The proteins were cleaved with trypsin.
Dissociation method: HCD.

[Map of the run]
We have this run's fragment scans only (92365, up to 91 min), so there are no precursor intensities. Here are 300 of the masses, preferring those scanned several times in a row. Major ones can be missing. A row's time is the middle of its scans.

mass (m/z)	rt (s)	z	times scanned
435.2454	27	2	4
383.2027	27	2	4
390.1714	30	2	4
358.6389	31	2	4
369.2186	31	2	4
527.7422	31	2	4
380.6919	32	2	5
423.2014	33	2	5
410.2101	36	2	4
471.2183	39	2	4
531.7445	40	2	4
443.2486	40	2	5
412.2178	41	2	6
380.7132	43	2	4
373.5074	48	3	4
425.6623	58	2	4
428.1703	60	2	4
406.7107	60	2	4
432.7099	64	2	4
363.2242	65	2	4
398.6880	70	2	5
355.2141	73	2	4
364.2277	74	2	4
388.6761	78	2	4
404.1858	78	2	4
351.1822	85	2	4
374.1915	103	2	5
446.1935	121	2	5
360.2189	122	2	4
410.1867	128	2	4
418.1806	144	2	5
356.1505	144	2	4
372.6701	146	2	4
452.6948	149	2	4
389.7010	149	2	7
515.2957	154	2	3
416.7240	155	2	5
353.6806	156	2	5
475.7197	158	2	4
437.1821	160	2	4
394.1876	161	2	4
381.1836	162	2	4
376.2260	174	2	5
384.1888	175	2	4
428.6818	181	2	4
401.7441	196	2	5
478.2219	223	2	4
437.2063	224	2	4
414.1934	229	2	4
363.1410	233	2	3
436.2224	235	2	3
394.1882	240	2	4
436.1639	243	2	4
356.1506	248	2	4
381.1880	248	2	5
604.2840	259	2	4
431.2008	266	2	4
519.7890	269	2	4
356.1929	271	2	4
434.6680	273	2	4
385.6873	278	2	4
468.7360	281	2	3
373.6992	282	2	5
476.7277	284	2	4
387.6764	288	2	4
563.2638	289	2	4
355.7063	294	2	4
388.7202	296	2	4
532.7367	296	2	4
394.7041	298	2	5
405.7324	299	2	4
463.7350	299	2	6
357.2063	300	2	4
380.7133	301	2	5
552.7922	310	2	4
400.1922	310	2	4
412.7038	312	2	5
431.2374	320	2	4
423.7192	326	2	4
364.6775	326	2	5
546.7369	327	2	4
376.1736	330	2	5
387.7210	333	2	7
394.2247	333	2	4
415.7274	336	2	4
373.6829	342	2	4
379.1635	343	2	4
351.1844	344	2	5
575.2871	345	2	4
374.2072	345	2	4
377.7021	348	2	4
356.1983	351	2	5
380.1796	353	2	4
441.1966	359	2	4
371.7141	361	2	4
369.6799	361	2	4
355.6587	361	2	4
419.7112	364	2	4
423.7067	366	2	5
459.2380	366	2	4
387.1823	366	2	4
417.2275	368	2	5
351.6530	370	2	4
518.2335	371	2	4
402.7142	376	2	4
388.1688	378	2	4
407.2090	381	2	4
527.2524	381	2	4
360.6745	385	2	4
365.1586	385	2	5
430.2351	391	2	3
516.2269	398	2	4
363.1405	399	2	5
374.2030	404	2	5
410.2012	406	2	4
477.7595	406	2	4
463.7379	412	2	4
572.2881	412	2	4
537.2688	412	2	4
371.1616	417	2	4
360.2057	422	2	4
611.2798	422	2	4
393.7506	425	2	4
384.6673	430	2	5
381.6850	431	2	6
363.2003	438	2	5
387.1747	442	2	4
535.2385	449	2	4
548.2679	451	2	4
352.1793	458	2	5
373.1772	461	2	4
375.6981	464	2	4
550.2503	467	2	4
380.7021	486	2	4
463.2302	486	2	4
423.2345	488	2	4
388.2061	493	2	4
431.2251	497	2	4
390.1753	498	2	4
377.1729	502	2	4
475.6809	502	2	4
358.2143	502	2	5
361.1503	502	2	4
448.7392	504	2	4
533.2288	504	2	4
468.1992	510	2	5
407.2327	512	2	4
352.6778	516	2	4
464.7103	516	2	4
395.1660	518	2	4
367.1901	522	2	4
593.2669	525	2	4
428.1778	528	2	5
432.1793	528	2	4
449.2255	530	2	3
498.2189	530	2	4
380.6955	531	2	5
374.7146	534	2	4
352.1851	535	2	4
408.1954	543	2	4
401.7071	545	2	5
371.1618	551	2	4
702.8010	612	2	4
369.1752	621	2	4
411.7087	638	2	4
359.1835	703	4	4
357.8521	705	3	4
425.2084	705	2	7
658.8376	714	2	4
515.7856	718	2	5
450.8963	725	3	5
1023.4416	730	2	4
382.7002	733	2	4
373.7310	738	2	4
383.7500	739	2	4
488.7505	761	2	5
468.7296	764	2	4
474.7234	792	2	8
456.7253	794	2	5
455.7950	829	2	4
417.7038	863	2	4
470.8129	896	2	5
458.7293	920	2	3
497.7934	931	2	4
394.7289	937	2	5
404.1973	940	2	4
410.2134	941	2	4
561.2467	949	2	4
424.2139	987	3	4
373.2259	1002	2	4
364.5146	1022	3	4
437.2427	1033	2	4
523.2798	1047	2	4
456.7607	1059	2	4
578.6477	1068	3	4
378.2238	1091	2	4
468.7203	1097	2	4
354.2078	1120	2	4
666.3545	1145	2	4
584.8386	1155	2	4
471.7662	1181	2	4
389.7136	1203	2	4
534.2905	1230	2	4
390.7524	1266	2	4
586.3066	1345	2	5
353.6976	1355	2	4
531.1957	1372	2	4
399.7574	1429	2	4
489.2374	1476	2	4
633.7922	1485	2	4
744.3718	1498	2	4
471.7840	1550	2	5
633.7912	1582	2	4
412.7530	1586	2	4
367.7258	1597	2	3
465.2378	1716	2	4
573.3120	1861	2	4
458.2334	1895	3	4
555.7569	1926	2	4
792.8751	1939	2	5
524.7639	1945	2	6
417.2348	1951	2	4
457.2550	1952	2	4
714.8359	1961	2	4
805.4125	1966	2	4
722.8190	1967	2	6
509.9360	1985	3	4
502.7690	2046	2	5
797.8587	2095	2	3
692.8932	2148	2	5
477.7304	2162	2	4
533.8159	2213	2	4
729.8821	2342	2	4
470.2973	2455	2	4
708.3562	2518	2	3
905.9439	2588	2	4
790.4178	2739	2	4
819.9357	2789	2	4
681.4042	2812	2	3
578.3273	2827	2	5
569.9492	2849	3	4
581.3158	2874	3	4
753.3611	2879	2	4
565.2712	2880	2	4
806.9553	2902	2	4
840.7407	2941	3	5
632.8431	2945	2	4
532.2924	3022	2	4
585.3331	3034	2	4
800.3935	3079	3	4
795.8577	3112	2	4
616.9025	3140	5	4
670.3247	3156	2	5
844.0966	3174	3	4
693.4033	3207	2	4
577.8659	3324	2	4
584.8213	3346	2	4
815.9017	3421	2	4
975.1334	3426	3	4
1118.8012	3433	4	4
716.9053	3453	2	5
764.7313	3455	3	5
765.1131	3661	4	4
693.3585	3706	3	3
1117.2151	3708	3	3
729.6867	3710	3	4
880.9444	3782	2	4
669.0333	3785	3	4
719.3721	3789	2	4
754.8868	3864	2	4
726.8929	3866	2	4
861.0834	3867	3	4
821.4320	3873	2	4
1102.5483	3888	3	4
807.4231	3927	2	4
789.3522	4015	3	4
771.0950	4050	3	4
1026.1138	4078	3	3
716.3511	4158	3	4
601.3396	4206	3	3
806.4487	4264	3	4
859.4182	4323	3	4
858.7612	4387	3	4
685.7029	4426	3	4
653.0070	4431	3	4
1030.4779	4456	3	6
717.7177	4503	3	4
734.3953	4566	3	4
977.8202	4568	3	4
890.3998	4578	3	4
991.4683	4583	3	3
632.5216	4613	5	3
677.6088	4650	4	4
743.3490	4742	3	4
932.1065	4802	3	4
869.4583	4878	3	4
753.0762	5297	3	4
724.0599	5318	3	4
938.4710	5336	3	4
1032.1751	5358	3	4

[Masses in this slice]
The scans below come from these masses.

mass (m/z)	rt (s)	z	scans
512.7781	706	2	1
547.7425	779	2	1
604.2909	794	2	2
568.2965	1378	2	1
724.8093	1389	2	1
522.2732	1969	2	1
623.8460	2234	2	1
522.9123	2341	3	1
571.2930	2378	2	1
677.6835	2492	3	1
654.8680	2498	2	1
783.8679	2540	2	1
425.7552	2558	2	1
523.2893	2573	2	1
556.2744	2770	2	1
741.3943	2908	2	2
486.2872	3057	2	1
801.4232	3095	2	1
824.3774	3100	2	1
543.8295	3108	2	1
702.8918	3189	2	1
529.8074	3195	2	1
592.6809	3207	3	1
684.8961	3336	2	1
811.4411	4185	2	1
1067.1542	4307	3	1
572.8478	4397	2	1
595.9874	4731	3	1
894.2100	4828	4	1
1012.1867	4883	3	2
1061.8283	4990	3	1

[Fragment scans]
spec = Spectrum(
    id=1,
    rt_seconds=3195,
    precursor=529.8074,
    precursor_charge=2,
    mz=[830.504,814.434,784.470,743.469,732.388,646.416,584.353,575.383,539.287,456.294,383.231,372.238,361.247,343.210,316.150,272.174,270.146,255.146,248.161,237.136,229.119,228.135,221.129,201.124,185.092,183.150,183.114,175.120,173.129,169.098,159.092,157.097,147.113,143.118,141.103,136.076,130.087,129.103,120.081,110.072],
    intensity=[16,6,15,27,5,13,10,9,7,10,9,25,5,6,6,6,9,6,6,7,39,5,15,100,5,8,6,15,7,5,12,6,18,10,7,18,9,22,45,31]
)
Putative peptide: DLSPATLLTK
Conf.: 99%
Assignments: 147.11 [y1], 248.16 [y2], 361.25 [y3], 575.38 [y5], 646.42 [y6], 743.47 [y7], 372.24 [y7 2+], 830.50 [y8], 229.12 [b2], 316.15 [b3], 129.10 [y1-H2O], 130.09 [y1-NH3], 201.12 [a2], 141.10 [int. PA-CO], 157.10 [int. SP-CO], 169.10 [int. PA], 185.09 [int. SP], 270.15 [int. PAT], 383.23 [int. PATL]

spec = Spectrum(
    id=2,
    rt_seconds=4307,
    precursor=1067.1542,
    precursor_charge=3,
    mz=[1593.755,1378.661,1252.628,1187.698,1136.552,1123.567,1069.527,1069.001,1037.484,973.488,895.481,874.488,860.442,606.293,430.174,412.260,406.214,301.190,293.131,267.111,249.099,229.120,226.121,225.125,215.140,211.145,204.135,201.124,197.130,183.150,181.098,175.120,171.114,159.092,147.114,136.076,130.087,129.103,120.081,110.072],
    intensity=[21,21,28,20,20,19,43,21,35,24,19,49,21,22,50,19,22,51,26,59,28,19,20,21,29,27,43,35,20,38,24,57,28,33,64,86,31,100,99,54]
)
Putative peptide: EVEDSELADVAAVSAGNNYEVGNM(ox)IAEAMGK
Conf.: 60%
Assignments: 147.11 [y1], 204.14 [y2], 406.21 [y4], 606.29 [y6], 1037.48 [y10], 1136.55 [y11], 229.12 [b2], 129.10 [y1-H2O], 130.09 [y1-NH3], 973.49 [y10-CH4SO], 201.12 [a2], 136.08 [Y immonium]

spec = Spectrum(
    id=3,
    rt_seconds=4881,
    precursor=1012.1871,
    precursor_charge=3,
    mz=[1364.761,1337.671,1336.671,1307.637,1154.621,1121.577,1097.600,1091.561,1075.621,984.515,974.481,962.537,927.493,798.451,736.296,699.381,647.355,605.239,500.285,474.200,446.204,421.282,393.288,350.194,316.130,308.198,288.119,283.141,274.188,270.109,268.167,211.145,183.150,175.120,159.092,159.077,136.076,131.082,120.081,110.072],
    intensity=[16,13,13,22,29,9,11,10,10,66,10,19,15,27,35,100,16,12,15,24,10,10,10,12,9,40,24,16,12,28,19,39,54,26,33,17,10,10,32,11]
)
Putative peptide: LPPIPGDYPTLNDWENHLTTIFPEVR
Conf.: 90%
Assignments: 175.12 [y1], 274.19 [y2], 500.29 [y4], 647.36 [y5], 962.54 [y8], 1075.62 [y9], 1091.56 [y18 2+], 1307.64 [y22 2+], 211.15 [b2], 308.20 [b3], 421.28 [b4], 183.15 [a2], 393.29 [a4], 268.17 [int. IPG], 270.11 [int. PGD], 316.13 [int. WE], 110.07 [H immonium], 120.08 [F immonium], 136.08 [Y immonium], 159.09 [W immonium]

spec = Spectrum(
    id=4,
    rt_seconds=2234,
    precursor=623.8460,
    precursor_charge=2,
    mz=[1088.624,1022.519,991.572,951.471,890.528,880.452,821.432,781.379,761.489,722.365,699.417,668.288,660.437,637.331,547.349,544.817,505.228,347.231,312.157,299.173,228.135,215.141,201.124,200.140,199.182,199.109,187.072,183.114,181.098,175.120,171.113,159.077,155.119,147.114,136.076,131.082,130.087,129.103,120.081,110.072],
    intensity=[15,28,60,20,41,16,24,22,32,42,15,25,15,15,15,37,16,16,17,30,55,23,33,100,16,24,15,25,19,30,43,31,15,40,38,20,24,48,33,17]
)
Putative peptide: GTPTETLSLTVK
Conf.: 99%
Assignments: 147.11 [y1], 347.23 [y3], 547.35 [y5], 660.44 [y6], 761.49 [y7], 890.53 [y8], 991.57 [y9], 1088.62 [y10], 544.82 [y10 2+], 159.08 [b2], 129.10 [y1-H2O], 130.09 [y1-NH3], 131.08 [a2], 228.14 [a3]

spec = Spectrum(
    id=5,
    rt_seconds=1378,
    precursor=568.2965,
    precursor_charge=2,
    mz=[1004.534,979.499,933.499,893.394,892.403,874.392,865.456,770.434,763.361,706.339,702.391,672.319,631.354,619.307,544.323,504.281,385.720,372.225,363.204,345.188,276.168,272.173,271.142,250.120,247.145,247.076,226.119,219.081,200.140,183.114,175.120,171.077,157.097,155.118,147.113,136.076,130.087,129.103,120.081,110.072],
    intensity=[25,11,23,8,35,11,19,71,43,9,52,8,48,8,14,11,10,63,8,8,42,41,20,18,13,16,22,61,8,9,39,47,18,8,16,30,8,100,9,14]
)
Putative peptide: GVNYASGAAGIR
Conf.: 99%
Assignments: 175.12 [y1], 544.32 [y6], 631.35 [y7], 702.39 [y8], 865.46 [y9], 979.50 [y10], 157.10 [b2], 271.14 [b3], 129.10 [a2], 136.08 [Y immonium]
Likely also present: KAYPQAWIR (2+, m/z 566.82): 200.14 [b2], 363.20 [b3], 770.43 [y6], 933.50 [y7], 1004.53 [y8]

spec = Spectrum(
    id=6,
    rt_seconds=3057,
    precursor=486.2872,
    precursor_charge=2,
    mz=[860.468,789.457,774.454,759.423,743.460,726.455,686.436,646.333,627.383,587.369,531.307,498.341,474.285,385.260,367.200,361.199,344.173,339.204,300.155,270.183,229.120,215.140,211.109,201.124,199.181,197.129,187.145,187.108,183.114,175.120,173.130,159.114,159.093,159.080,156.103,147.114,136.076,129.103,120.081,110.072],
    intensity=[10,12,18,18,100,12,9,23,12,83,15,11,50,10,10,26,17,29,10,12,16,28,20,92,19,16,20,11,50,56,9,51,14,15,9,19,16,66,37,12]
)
Putative peptide: EVGVILWR
Conf.: 99%
Assignments: 175.12 [y1], 361.20 [y2], 474.29 [y3], 587.37 [y4], 686.44 [y5], 743.46 [y6], 229.12 [b2], 344.17 [y2-NH3], 211.11 [b2-H2O], 367.20 [b4-H2O], 201.12 [a2], 270.18 [int. GVI], 159.09 [W immonium]

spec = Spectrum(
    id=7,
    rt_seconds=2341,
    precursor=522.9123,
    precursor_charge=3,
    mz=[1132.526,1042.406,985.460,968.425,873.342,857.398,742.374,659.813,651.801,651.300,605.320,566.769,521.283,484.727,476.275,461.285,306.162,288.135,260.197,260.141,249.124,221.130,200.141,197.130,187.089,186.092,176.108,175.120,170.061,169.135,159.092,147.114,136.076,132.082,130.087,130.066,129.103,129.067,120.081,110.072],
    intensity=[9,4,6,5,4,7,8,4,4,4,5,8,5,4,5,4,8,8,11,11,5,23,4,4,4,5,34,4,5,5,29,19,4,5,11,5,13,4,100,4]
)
Putative peptide: FTWFQDHESEIK
Conf.: 99%
Assignments: 147.11 [y1], 260.20 [y2], 476.28 [y4], 605.32 [y5], 742.37 [y6], 857.40 [y7], 985.46 [y8], 1132.53 [y9], 566.77 [y9 2+], 659.81 [y10 2+], 249.12 [b2], 129.10 [y1-H2O], 130.09 [y1-NH3], 968.43 [y8-NH3], 484.73 [y8-NH3 2+], 651.30 [y10-NH3 2+], 221.13 [a2], 260.14 [int. TW-CO], 288.14 [int. TW], 110.07 [H immonium], 120.08 [F immonium], 159.09 [W immonium], 651.80 [y10-NH3 2+ iso1]

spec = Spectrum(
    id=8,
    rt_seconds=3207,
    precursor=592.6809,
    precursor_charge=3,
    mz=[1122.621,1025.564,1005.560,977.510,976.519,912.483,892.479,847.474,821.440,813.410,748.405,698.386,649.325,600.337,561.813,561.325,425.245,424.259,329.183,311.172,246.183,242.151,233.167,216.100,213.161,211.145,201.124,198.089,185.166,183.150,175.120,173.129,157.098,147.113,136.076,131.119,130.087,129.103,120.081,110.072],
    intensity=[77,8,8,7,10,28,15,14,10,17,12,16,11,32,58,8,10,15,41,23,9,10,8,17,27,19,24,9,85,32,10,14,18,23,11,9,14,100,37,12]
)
Putative peptide: VLQSLIPIVDHSVVEK
Conf.: 98%
Assignments: 147.11 [y1], 561.33 [y5], 698.39 [y6], 813.41 [y7], 912.48 [y8], 1025.56 [y9], 1122.62 [y10], 561.81 [y10 2+], 213.16 [b2], 129.10 [y1-H2O], 130.09 [y1-NH3], 185.17 [a2], 173.13 [int. SL-CO], 183.15 [int. IP-CO], 198.09 [int. QS-H2O], 201.12 [int. SL], 211.15 [int. IP], 216.10 [int. QS], 242.15 [int. LQ], 311.17 [int. LQS-H2O], 329.18 [int. LQS], 110.07 [H immonium]

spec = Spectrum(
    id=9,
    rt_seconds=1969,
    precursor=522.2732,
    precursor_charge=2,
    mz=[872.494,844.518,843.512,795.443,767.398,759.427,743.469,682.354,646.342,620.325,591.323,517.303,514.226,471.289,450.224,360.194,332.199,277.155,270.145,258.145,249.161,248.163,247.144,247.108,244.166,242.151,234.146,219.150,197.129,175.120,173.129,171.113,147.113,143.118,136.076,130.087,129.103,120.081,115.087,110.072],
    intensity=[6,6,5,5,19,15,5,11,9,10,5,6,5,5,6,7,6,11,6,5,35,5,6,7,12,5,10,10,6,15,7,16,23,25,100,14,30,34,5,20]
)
Putative peptide: YLFVASESK
Conf.: 99%
Assignments: 147.11 [y1], 234.15 [y2], 450.22 [y4], 620.33 [y6], 767.40 [y7], 277.16 [b2], 129.10 [y1-H2O], 130.09 [y1-NH3], 249.16 [a2], 143.12 [int. VA-CO], 171.11 [int. VA], 219.15 [int. FV-CO], 247.14 [int. FV], 258.15 [int. VAS], 120.08 [F immonium], 136.08 [Y immonium]

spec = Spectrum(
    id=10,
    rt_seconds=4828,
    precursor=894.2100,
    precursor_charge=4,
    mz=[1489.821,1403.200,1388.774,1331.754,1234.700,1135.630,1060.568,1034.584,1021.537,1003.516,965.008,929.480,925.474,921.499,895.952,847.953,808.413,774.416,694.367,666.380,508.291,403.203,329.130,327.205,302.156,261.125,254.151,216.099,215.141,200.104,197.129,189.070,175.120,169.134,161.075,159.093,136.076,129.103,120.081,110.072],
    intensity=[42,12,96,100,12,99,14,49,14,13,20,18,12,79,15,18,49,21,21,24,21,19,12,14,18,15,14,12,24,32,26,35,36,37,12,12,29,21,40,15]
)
Putative peptide: AQPVPYLTFDEAAELAYFGAQVLHPQSMRPAR
Conf.: 90%
Assignments: 175.12 [y1], 774.42 [y14 2+], 847.95 [y15 2+], 929.48 [y16 2+], 965.01 [y17 2+], 1021.54 [y18 2+], 1403.20 [y25 2+], 200.10 [b2], 925.47 [y8-NH3], 110.07 [H immonium], 120.08 [F immonium], 136.08 [Y immonium]

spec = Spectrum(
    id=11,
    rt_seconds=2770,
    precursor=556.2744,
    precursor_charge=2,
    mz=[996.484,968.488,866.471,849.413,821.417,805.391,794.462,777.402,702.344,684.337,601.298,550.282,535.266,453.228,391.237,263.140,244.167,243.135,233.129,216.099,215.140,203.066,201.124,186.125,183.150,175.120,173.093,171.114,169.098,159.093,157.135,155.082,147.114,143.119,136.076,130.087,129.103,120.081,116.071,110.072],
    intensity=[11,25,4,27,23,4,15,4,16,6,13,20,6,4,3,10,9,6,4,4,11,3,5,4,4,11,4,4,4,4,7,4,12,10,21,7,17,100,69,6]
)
Putative peptide: RISEDTFFP
Conf.: 75%
Assignments: 116.07 [y1], 263.14 [y2], 601.30 [b5], 702.34 [b6], 849.41 [b7], 996.48 [b8], 684.34 [b6-H2O], 821.42 [a7], 968.49 [a8], 201.12 [int. IS], 120.08 [F immonium]

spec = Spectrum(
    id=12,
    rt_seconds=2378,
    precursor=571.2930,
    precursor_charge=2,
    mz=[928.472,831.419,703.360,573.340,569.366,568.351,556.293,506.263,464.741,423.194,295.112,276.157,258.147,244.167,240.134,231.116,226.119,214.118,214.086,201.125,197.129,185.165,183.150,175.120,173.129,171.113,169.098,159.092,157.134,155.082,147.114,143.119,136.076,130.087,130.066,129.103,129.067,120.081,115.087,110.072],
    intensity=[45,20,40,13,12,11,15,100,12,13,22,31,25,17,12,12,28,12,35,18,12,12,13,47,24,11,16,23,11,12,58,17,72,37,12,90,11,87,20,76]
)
Putative peptide: VNPQFYAFR
Conf.: 99%
Assignments: 175.12 [y1], 556.29 [y4], 703.36 [y5], 831.42 [y6], 928.47 [y7], 464.74 [y7 2+], 214.12 [b2], 120.08 [F immonium], 136.08 [Y immonium]

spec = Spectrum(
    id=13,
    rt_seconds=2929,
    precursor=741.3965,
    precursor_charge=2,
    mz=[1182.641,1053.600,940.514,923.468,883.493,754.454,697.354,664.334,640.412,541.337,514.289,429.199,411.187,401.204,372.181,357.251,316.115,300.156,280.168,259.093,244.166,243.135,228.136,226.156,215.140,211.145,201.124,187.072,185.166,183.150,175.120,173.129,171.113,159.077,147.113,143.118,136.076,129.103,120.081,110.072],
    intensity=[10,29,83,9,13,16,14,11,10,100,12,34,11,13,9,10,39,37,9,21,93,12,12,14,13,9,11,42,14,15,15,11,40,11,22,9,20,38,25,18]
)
Putative peptide: LAEELGDNVPSLPK
Conf.: 90%
Assignments: 147.11 [y1], 244.17 [y2], 357.25 [y3], 541.34 [y5], 640.41 [y6], 754.45 [y7], 129.10 [y1-H2O], 226.16 [y2-H2O], 300.16 [int. ELG], 372.18 [int. EEL], 429.20 [int. EELG]

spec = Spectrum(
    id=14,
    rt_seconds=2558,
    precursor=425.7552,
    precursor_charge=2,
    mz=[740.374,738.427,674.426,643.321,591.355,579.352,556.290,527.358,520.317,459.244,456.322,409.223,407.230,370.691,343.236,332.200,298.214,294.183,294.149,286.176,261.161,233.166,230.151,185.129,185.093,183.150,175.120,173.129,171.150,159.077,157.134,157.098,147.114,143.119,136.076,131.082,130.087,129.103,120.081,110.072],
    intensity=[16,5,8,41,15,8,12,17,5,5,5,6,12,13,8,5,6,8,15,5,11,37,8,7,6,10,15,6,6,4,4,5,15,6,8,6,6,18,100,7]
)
Putative peptide: ASLTALFK
Conf.: 95%
Assignments: 147.11 [y1], 294.18 [y2], 579.35 [y5], 159.08 [b2], 129.10 [y1-H2O], 130.09 [y1-NH3], 674.43 [y6-H2O], 131.08 [a2], 286.18 [int. LTA], 120.08 [F immonium]

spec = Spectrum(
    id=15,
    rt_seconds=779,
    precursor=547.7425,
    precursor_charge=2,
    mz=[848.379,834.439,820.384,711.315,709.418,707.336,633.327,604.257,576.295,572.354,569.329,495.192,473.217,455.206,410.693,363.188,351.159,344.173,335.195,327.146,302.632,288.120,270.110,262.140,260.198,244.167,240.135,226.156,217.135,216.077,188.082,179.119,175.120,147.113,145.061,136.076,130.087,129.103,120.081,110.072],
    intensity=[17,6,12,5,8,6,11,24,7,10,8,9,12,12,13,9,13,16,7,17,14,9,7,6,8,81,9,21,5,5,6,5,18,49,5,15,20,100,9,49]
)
Putative peptide: GSENMNVTDK
Conf.: 99%
Assignments: 147.11 [y1], 262.14 [y2], 363.19 [y3], 576.30 [y5], 707.34 [y6], 145.06 [b2], 129.10 [y1-H2O], 130.09 [y1-NH3]

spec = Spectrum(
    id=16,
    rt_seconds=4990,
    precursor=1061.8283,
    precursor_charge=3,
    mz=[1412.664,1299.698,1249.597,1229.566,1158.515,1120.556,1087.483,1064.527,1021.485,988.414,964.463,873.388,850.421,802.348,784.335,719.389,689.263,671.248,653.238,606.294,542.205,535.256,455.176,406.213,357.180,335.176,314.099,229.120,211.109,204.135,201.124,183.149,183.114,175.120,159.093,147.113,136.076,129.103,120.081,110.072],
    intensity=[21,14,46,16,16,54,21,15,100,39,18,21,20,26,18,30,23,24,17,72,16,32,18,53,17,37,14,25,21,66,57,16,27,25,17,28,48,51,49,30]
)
Putative peptide: EVEDSELADVAAVSAGNNYEVGNMIAEAMGK
Conf.: 90%
Assignments: 147.11 [y1], 204.14 [y2], 335.18 [y3], 406.21 [y4], 535.26 [y5], 606.29 [y6], 850.42 [y8], 964.46 [y9], 1021.49 [y10], 1120.56 [y11], 1249.60 [y12], 1412.66 [y13], 229.12 [b2], 689.26 [b6], 802.35 [b7], 873.39 [b8], 988.41 [b9], 1087.48 [b10], 1158.52 [b11], 1229.57 [b12], 129.10 [y1-H2O], 211.11 [b2-H2O], 455.18 [b4-H2O], 671.25 [b6-H2O], 784.34 [b7-H2O], 201.12 [a2], 357.18 [int. ADVA], 136.08 [Y immonium]

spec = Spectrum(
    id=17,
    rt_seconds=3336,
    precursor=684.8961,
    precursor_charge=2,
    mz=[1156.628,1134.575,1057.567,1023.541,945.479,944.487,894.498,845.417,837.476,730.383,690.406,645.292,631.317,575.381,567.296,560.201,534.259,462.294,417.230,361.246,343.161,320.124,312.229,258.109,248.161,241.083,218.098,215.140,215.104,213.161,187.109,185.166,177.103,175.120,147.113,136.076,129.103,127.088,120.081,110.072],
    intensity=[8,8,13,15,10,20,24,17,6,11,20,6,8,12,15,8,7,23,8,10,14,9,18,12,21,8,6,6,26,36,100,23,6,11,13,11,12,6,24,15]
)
Putative peptide: LVVIVDVVDQNR
Conf.: 99%
Assignments: 175.12 [y1], 631.32 [y5], 730.38 [y6], 845.42 [y7], 944.49 [y8], 1057.57 [y9], 1156.63 [y10], 213.16 [b2], 312.23 [b3], 185.17 [a2], 343.16 [int. VDQ]

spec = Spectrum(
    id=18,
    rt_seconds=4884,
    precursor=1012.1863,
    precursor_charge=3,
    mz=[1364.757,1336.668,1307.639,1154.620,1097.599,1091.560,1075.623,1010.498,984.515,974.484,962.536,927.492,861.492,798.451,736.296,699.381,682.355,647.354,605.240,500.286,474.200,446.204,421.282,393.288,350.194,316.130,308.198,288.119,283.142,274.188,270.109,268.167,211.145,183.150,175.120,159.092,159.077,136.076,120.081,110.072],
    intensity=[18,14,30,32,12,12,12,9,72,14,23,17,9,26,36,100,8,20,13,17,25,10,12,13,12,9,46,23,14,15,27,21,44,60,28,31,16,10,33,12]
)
The same precursor as scan 3 and at about the same time. The peaks in common include that scan's y1, y2, y4, y5, y8, y9, y18 2+ and y22 2+.
Putative peptide: LPPIPGDYPTLNDWENHLTTIFPEVR
Conf.: 90%
Assignments: 175.12 [y1], 274.19 [y2], 500.29 [y4], 647.35 [y5], 861.49 [y7], 962.54 [y8], 1075.62 [y9], 1091.56 [y18 2+], 1307.64 [y22 2+], 211.15 [b2], 308.20 [b3], 421.28 [b4], 183.15 [a2], 393.29 [a4], 268.17 [int. IPG], 270.11 [int. PGD], 316.13 [int. WE], 110.07 [H immonium], 120.08 [F immonium], 136.08 [Y immonium], 159.09 [W immonium]

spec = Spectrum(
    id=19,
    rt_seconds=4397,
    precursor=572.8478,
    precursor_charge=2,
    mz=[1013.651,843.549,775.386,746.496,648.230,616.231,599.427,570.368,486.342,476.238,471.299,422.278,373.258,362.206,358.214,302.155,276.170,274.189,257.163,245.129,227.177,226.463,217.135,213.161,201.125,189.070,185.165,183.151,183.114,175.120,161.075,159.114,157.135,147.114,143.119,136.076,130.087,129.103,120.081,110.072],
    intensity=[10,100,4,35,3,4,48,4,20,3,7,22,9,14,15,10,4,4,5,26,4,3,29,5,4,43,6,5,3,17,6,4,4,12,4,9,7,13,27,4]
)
Putative peptide: MGLPFLLVVR
Conf.: 99%
Assignments: 175.12 [y1], 274.19 [y2], 373.26 [y3], 486.34 [y4], 599.43 [y5], 746.50 [y6], 843.55 [y7], 422.28 [y7 2+], 1013.65 [y9], 189.07 [b2], 302.16 [b3], 257.16 [y2-NH3], 161.08 [a2], 185.17 [int. LV-CO], 213.16 [int. LV], 217.14 [int. PF-CO], 227.18 [int. LL], 245.13 [int. PF], 358.21 [int. LPF], 471.30 [int. LPFL], 570.37 [int. PFLLV], 120.08 [F immonium]

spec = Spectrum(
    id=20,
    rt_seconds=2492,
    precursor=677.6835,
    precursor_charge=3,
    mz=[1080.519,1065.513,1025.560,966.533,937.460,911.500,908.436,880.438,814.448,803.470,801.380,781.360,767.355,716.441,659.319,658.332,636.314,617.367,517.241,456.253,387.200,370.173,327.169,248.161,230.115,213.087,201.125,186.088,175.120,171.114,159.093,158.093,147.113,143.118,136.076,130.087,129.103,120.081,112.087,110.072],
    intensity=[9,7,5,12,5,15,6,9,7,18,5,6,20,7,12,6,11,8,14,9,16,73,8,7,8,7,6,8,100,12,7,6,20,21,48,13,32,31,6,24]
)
Putative peptide: VAVHNDMLGQYSVQQLTK
Conf.: 99%
Assignments: 147.11 [y1], 248.16 [y2], 617.37 [y5], 716.44 [y6], 803.47 [y7], 966.53 [y8], 171.11 [b2], 636.31 [b6], 767.36 [b7], 880.44 [b8], 937.46 [b9], 1065.51 [b10], 129.10 [y1-H2O], 130.09 [y1-NH3], 143.12 [a2], 110.07 [H immonium], 136.08 [Y immonium]

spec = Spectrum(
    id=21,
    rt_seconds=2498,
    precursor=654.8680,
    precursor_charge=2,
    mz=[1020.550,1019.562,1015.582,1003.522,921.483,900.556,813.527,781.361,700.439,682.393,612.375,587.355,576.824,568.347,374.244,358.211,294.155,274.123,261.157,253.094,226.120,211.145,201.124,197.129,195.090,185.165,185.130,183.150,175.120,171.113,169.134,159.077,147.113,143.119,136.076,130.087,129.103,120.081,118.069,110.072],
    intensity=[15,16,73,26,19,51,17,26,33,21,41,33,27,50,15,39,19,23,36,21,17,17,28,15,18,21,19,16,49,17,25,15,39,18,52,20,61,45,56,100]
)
Putative peptide: VGHDSLIGEIIR
Conf.: 99%
Assignments: 175.12 [y1], 587.36 [y5], 700.44 [y6], 813.53 [y7], 900.56 [y8], 1015.58 [y9], 576.82 [y10 2+], 294.16 [b3], 1003.52 [b10-H2O], 129.10 [a2], 110.07 [H immonium]

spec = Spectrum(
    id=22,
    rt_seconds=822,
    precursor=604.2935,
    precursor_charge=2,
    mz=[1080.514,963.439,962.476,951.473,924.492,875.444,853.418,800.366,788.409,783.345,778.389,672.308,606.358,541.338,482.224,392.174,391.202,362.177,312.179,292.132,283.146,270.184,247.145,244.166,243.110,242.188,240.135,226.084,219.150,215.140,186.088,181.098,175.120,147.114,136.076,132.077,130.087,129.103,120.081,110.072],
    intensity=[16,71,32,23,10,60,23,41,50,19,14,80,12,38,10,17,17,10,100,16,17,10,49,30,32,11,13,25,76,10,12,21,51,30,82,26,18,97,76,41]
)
Putative peptide: NQSPGMQSTVR selected as M+3
Conf.: 85%
Assignments: 175.12 [y1], 778.39 [y7], 875.44 [y8], 962.48 [y9], 243.11 [b2], 226.08 [b2-NH3]

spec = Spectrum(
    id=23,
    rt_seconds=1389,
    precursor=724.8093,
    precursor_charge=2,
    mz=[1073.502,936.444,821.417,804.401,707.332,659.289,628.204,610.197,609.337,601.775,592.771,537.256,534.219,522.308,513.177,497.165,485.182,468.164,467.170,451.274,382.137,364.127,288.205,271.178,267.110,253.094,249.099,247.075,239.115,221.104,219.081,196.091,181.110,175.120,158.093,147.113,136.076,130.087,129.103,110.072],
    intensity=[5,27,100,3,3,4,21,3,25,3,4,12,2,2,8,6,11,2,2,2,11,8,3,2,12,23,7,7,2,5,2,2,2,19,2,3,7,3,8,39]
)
Putative peptide: MDEHDPDSAYLR
Conf.: 99%
Assignments: 175.12 [y1], 288.21 [y2], 522.31 [y4], 609.34 [y5], 821.42 [y7], 936.44 [y8], 1073.50 [y9], 537.26 [y9 2+], 601.78 [y10 2+], 659.29 [y11 2+], 247.08 [b2], 513.18 [b4], 628.20 [b5], 158.09 [y1-NH3], 271.18 [y2-NH3], 707.33 [y6-NH3], 592.77 [y10-H2O 2+], 610.20 [b5-H2O], 219.08 [a2], 485.18 [a4], 239.12 [int. EH-CO], 249.10 [int. EH-H2O], 253.09 [int. HD], 267.11 [int. EH], 364.13 [int. DEH-H2O], 382.14 [int. DEH], 497.17 [int. DEHD], 534.22 [int. PDSAY], 110.07 [H immonium], 136.08 [Y immonium]

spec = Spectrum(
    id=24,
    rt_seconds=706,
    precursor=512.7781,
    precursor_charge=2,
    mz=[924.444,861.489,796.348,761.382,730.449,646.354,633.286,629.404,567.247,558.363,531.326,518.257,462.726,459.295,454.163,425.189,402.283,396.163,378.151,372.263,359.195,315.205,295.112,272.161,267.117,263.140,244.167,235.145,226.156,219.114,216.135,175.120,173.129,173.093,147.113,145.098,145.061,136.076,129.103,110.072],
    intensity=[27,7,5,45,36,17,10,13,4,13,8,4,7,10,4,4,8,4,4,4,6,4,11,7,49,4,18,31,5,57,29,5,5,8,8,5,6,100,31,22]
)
Putative peptide: YMTAVSKPK
Conf.: 99%
Assignments: 147.11 [y1], 244.17 [y2], 372.26 [y3], 459.30 [y4], 558.36 [y5], 629.40 [y6], 315.21 [y6 2+], 730.45 [y7], 861.49 [y8], 295.11 [b2], 396.16 [b3], 129.10 [y1-H2O], 226.16 [y2-H2O], 378.15 [b3-H2O], 267.12 [a2], 145.10 [int. TA-CO], 173.09 [int. TA], 216.14 [int. SK], 272.16 [int. TAV], 359.20 [int. TAVS], 136.08 [Y immonium]
Likely also present: VYDDEVRK (2+, m/z 512.26): 263.14 [b2], 402.28 [y3], 531.33 [y4], 646.35 [y5], 761.38 [y6], 924.44 [y7]

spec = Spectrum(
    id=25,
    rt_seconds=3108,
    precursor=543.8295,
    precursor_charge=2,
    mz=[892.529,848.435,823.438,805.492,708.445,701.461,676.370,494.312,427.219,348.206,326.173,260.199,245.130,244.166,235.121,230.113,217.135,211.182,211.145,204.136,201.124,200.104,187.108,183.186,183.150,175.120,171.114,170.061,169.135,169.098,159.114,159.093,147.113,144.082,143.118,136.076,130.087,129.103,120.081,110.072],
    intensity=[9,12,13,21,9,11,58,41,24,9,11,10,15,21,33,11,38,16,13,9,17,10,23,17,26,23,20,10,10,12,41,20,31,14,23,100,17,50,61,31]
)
Putative peptide: SVAQAVLSALK
Conf.: 90%
Assignments: 147.11 [y1], 260.20 [y2], 701.46 [y7], 187.11 [b2], 129.10 [y1-H2O], 130.09 [y1-NH3], 169.10 [b2-H2O], 159.11 [a2]
Likely also present: WKPLTDVVDGYSPTLPHLK (4+, m/z 542.30): 494.31 [y4], 708.45 [y6], 805.49 [y7], 892.53 [y8]

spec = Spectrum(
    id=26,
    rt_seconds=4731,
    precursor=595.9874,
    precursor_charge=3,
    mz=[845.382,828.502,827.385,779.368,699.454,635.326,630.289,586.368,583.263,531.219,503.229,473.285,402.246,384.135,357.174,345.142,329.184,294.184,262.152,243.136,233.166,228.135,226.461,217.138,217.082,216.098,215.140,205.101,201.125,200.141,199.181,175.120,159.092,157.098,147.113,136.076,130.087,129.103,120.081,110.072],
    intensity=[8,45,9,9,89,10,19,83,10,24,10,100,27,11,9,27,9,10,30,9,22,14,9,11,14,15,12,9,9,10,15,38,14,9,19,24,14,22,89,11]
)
Putative peptide: TDQWVTNLELLANLR
Conf.: 99%
Assignments: 175.12 [y1], 402.25 [y3], 473.29 [y4], 586.37 [y5], 699.45 [y6], 828.50 [y7], 217.08 [b2], 345.14 [b3], 531.22 [b4], 630.29 [b5], 845.38 [b7], 503.23 [a4], 200.14 [int. NL-CO], 201.13 [int. VT], 215.14 [int. LE-CO], 216.10 [int. TN], 228.14 [int. NL], 243.14 [int. LE], 329.18 [int. TNL], 159.09 [W immonium]

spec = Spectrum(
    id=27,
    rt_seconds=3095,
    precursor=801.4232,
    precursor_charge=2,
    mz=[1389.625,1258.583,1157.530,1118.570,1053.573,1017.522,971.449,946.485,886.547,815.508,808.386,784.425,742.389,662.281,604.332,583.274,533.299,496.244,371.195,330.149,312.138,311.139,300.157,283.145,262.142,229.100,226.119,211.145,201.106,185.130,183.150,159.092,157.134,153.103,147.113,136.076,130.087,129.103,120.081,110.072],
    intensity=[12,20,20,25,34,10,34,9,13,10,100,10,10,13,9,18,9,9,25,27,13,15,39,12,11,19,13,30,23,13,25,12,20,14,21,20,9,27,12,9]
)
Putative peptide: AIDAITANDIASVAEK
Conf.: 99%
Assignments: 147.11 [y1], 533.30 [y5], 604.33 [y6], 946.49 [y9], 1017.52 [y10], 1118.57 [y11], 185.13 [b2], 300.16 [b3], 371.20 [b4], 129.10 [y1-H2O], 130.09 [y1-NH3], 157.13 [a2]
Likely also present: LPMTWYPQSYADK (2+, m/z 800.38): 211.15 [b2], 262.14 [y2], 496.24 [y4], 583.27 [y5], 808.39 [y7], 971.45 [y8], 1157.53 [y9], 1258.58 [y10], 1389.63 [y11]

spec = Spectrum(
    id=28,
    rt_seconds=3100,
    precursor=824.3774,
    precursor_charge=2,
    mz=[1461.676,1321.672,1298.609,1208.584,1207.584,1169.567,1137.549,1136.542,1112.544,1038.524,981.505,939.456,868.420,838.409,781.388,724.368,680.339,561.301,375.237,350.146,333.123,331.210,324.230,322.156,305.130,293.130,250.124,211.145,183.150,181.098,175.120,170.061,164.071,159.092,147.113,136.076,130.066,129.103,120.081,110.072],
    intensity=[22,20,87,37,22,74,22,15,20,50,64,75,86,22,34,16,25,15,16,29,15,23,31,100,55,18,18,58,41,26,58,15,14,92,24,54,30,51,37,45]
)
Putative peptide: WYEGMLSTGYEGVR
Conf.: 99%
Assignments: 175.12 [y1], 331.21 [y3], 680.34 [y6], 781.39 [y7], 868.42 [y8], 981.51 [y9], 1112.54 [y10], 1169.57 [y11], 1298.61 [y12], 1461.68 [y13], 322.16 [a2], 136.08 [Y immonium], 159.09 [W immonium]

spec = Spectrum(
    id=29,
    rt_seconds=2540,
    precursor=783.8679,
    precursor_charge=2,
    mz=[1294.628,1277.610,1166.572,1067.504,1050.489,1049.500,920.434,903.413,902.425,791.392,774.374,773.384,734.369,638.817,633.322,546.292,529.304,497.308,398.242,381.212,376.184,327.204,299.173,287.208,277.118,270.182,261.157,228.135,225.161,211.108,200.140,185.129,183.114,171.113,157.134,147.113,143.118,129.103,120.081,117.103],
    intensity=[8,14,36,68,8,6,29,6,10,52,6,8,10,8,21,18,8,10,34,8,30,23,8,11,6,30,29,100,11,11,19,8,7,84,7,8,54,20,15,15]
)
Putative peptide: not identified
Seems to contain ions of: AVVQVFEGTSGIDNK (2+, m/z 782.40): 147.11 [y1], 171.11 [b2], 261.16 [y2], 270.18 [b3], 376.18 [y3], 398.24 [b4], 497.31 [b5], 546.29 [y5], 633.32 [y6], 734.37 [y7], 791.39 [y8], 920.43 [y9], 1067.50 [y10], 1166.57 [y11], 1294.63 [y12]

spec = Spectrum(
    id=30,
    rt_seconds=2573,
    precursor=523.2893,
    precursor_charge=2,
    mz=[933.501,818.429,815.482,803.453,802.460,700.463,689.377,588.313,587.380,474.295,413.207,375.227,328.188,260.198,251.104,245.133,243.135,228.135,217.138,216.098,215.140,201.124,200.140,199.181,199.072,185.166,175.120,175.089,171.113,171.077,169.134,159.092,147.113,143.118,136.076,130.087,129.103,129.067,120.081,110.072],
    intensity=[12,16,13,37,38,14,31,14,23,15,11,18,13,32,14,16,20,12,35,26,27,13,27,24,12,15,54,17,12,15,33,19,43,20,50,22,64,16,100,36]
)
Putative peptide: LEAMLLEAR
Conf.: 45%
Alternatives: IENANPFIK 10%
Assignments for the leading candidate: 175.12 [y1], 803.45 [y7], 243.14 [b2], 215.14 [a2]

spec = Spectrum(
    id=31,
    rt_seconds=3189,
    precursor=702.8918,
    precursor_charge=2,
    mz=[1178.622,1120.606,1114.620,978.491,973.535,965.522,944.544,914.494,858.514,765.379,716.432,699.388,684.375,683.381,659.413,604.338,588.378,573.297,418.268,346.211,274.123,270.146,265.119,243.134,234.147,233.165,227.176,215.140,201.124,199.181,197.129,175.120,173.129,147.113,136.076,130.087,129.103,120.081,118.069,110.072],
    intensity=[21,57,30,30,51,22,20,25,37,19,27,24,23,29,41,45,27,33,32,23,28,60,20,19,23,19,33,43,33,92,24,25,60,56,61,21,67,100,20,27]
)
Putative peptide: LISLDM(ox)GALLAGSK
Conf.: 99%
Assignments: 147.11 [y1], 234.15 [y2], 588.38 [y6], 659.41 [y7], 716.43 [y8], 978.49 [y10], 1178.62 [y12], 227.18 [b2], 1114.62 [b11], 129.10 [y1-H2O], 130.09 [y1-NH3], 914.49 [y10-CH4SO], 199.18 [a2]

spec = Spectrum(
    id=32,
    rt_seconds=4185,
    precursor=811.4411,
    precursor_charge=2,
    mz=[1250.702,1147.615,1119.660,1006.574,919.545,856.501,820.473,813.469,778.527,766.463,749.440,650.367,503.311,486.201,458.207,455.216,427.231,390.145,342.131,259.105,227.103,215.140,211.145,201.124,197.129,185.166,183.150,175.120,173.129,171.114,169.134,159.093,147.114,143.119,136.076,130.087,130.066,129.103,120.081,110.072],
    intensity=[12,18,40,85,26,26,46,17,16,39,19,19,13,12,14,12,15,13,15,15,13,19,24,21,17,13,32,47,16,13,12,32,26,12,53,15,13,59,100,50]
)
Putative peptide: ISGNMLSVAVFAGLSR
Conf.: 99%
Assignments: 175.12 [y1], 650.37 [y6], 749.44 [y7], 820.47 [y8], 919.55 [y9], 1006.57 [y10], 1119.66 [y11], 1250.70 [y12], 201.12 [b2], 486.20 [b5-NH3], 173.13 [a2], 143.12 [int. VA-CO], 171.11 [int. VA], 259.11 [int. SGN], 390.15 [int. SGNM], 120.08 [F immonium]

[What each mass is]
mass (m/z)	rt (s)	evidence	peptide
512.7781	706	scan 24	YMTAVSKPK
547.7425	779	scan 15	GSENMNVTDK
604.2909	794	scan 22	NQSPGMQSTVR selected as M+3
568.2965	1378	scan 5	GVNYASGAAGIR
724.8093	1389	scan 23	MDEHDPDSAYLR
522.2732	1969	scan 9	YLFVASESK
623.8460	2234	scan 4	GTPTETLSLTVK
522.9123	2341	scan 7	FTWFQDHESEIK
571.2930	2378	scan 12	VNPQFYAFR
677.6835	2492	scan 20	VAVHNDMLGQYSVQQLTK
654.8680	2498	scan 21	VGHDSLIGEIIR
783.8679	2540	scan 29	unknown
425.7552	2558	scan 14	ASLTALFK
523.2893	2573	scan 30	LEAMLLEAR (only a guess)
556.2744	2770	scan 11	RISEDTFFP (uncertain)
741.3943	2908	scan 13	LAEELGDNVPSLPK
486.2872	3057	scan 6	EVGVILWR
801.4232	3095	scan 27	AIDAITANDIASVAEK
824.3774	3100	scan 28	WYEGMLSTGYEGVR
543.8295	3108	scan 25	SVAQAVLSALK
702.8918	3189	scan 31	LISLDM(ox)GALLAGSK
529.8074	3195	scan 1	DLSPATLLTK
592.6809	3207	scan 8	VLQSLIPIVDHSVVEK
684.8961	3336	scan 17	LVVIVDVVDQNR
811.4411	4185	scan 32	ISGNMLSVAVFAGLSR
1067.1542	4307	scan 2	EVEDSELADVAAVSAGNNYEVGNM(ox)IAEAMGK (uncertain)
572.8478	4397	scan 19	MGLPFLLVVR
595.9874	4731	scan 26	TDQWVTNLELLANLR
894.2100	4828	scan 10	AQPVPYLTFDEAAELAYFGAQVLHPQSMRPAR
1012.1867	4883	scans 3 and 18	LPPIPGDYPTLNDWENHLTTIFPEVR
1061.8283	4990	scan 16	EVEDSELADVAAVSAGNNYEVGNMIAEAMGK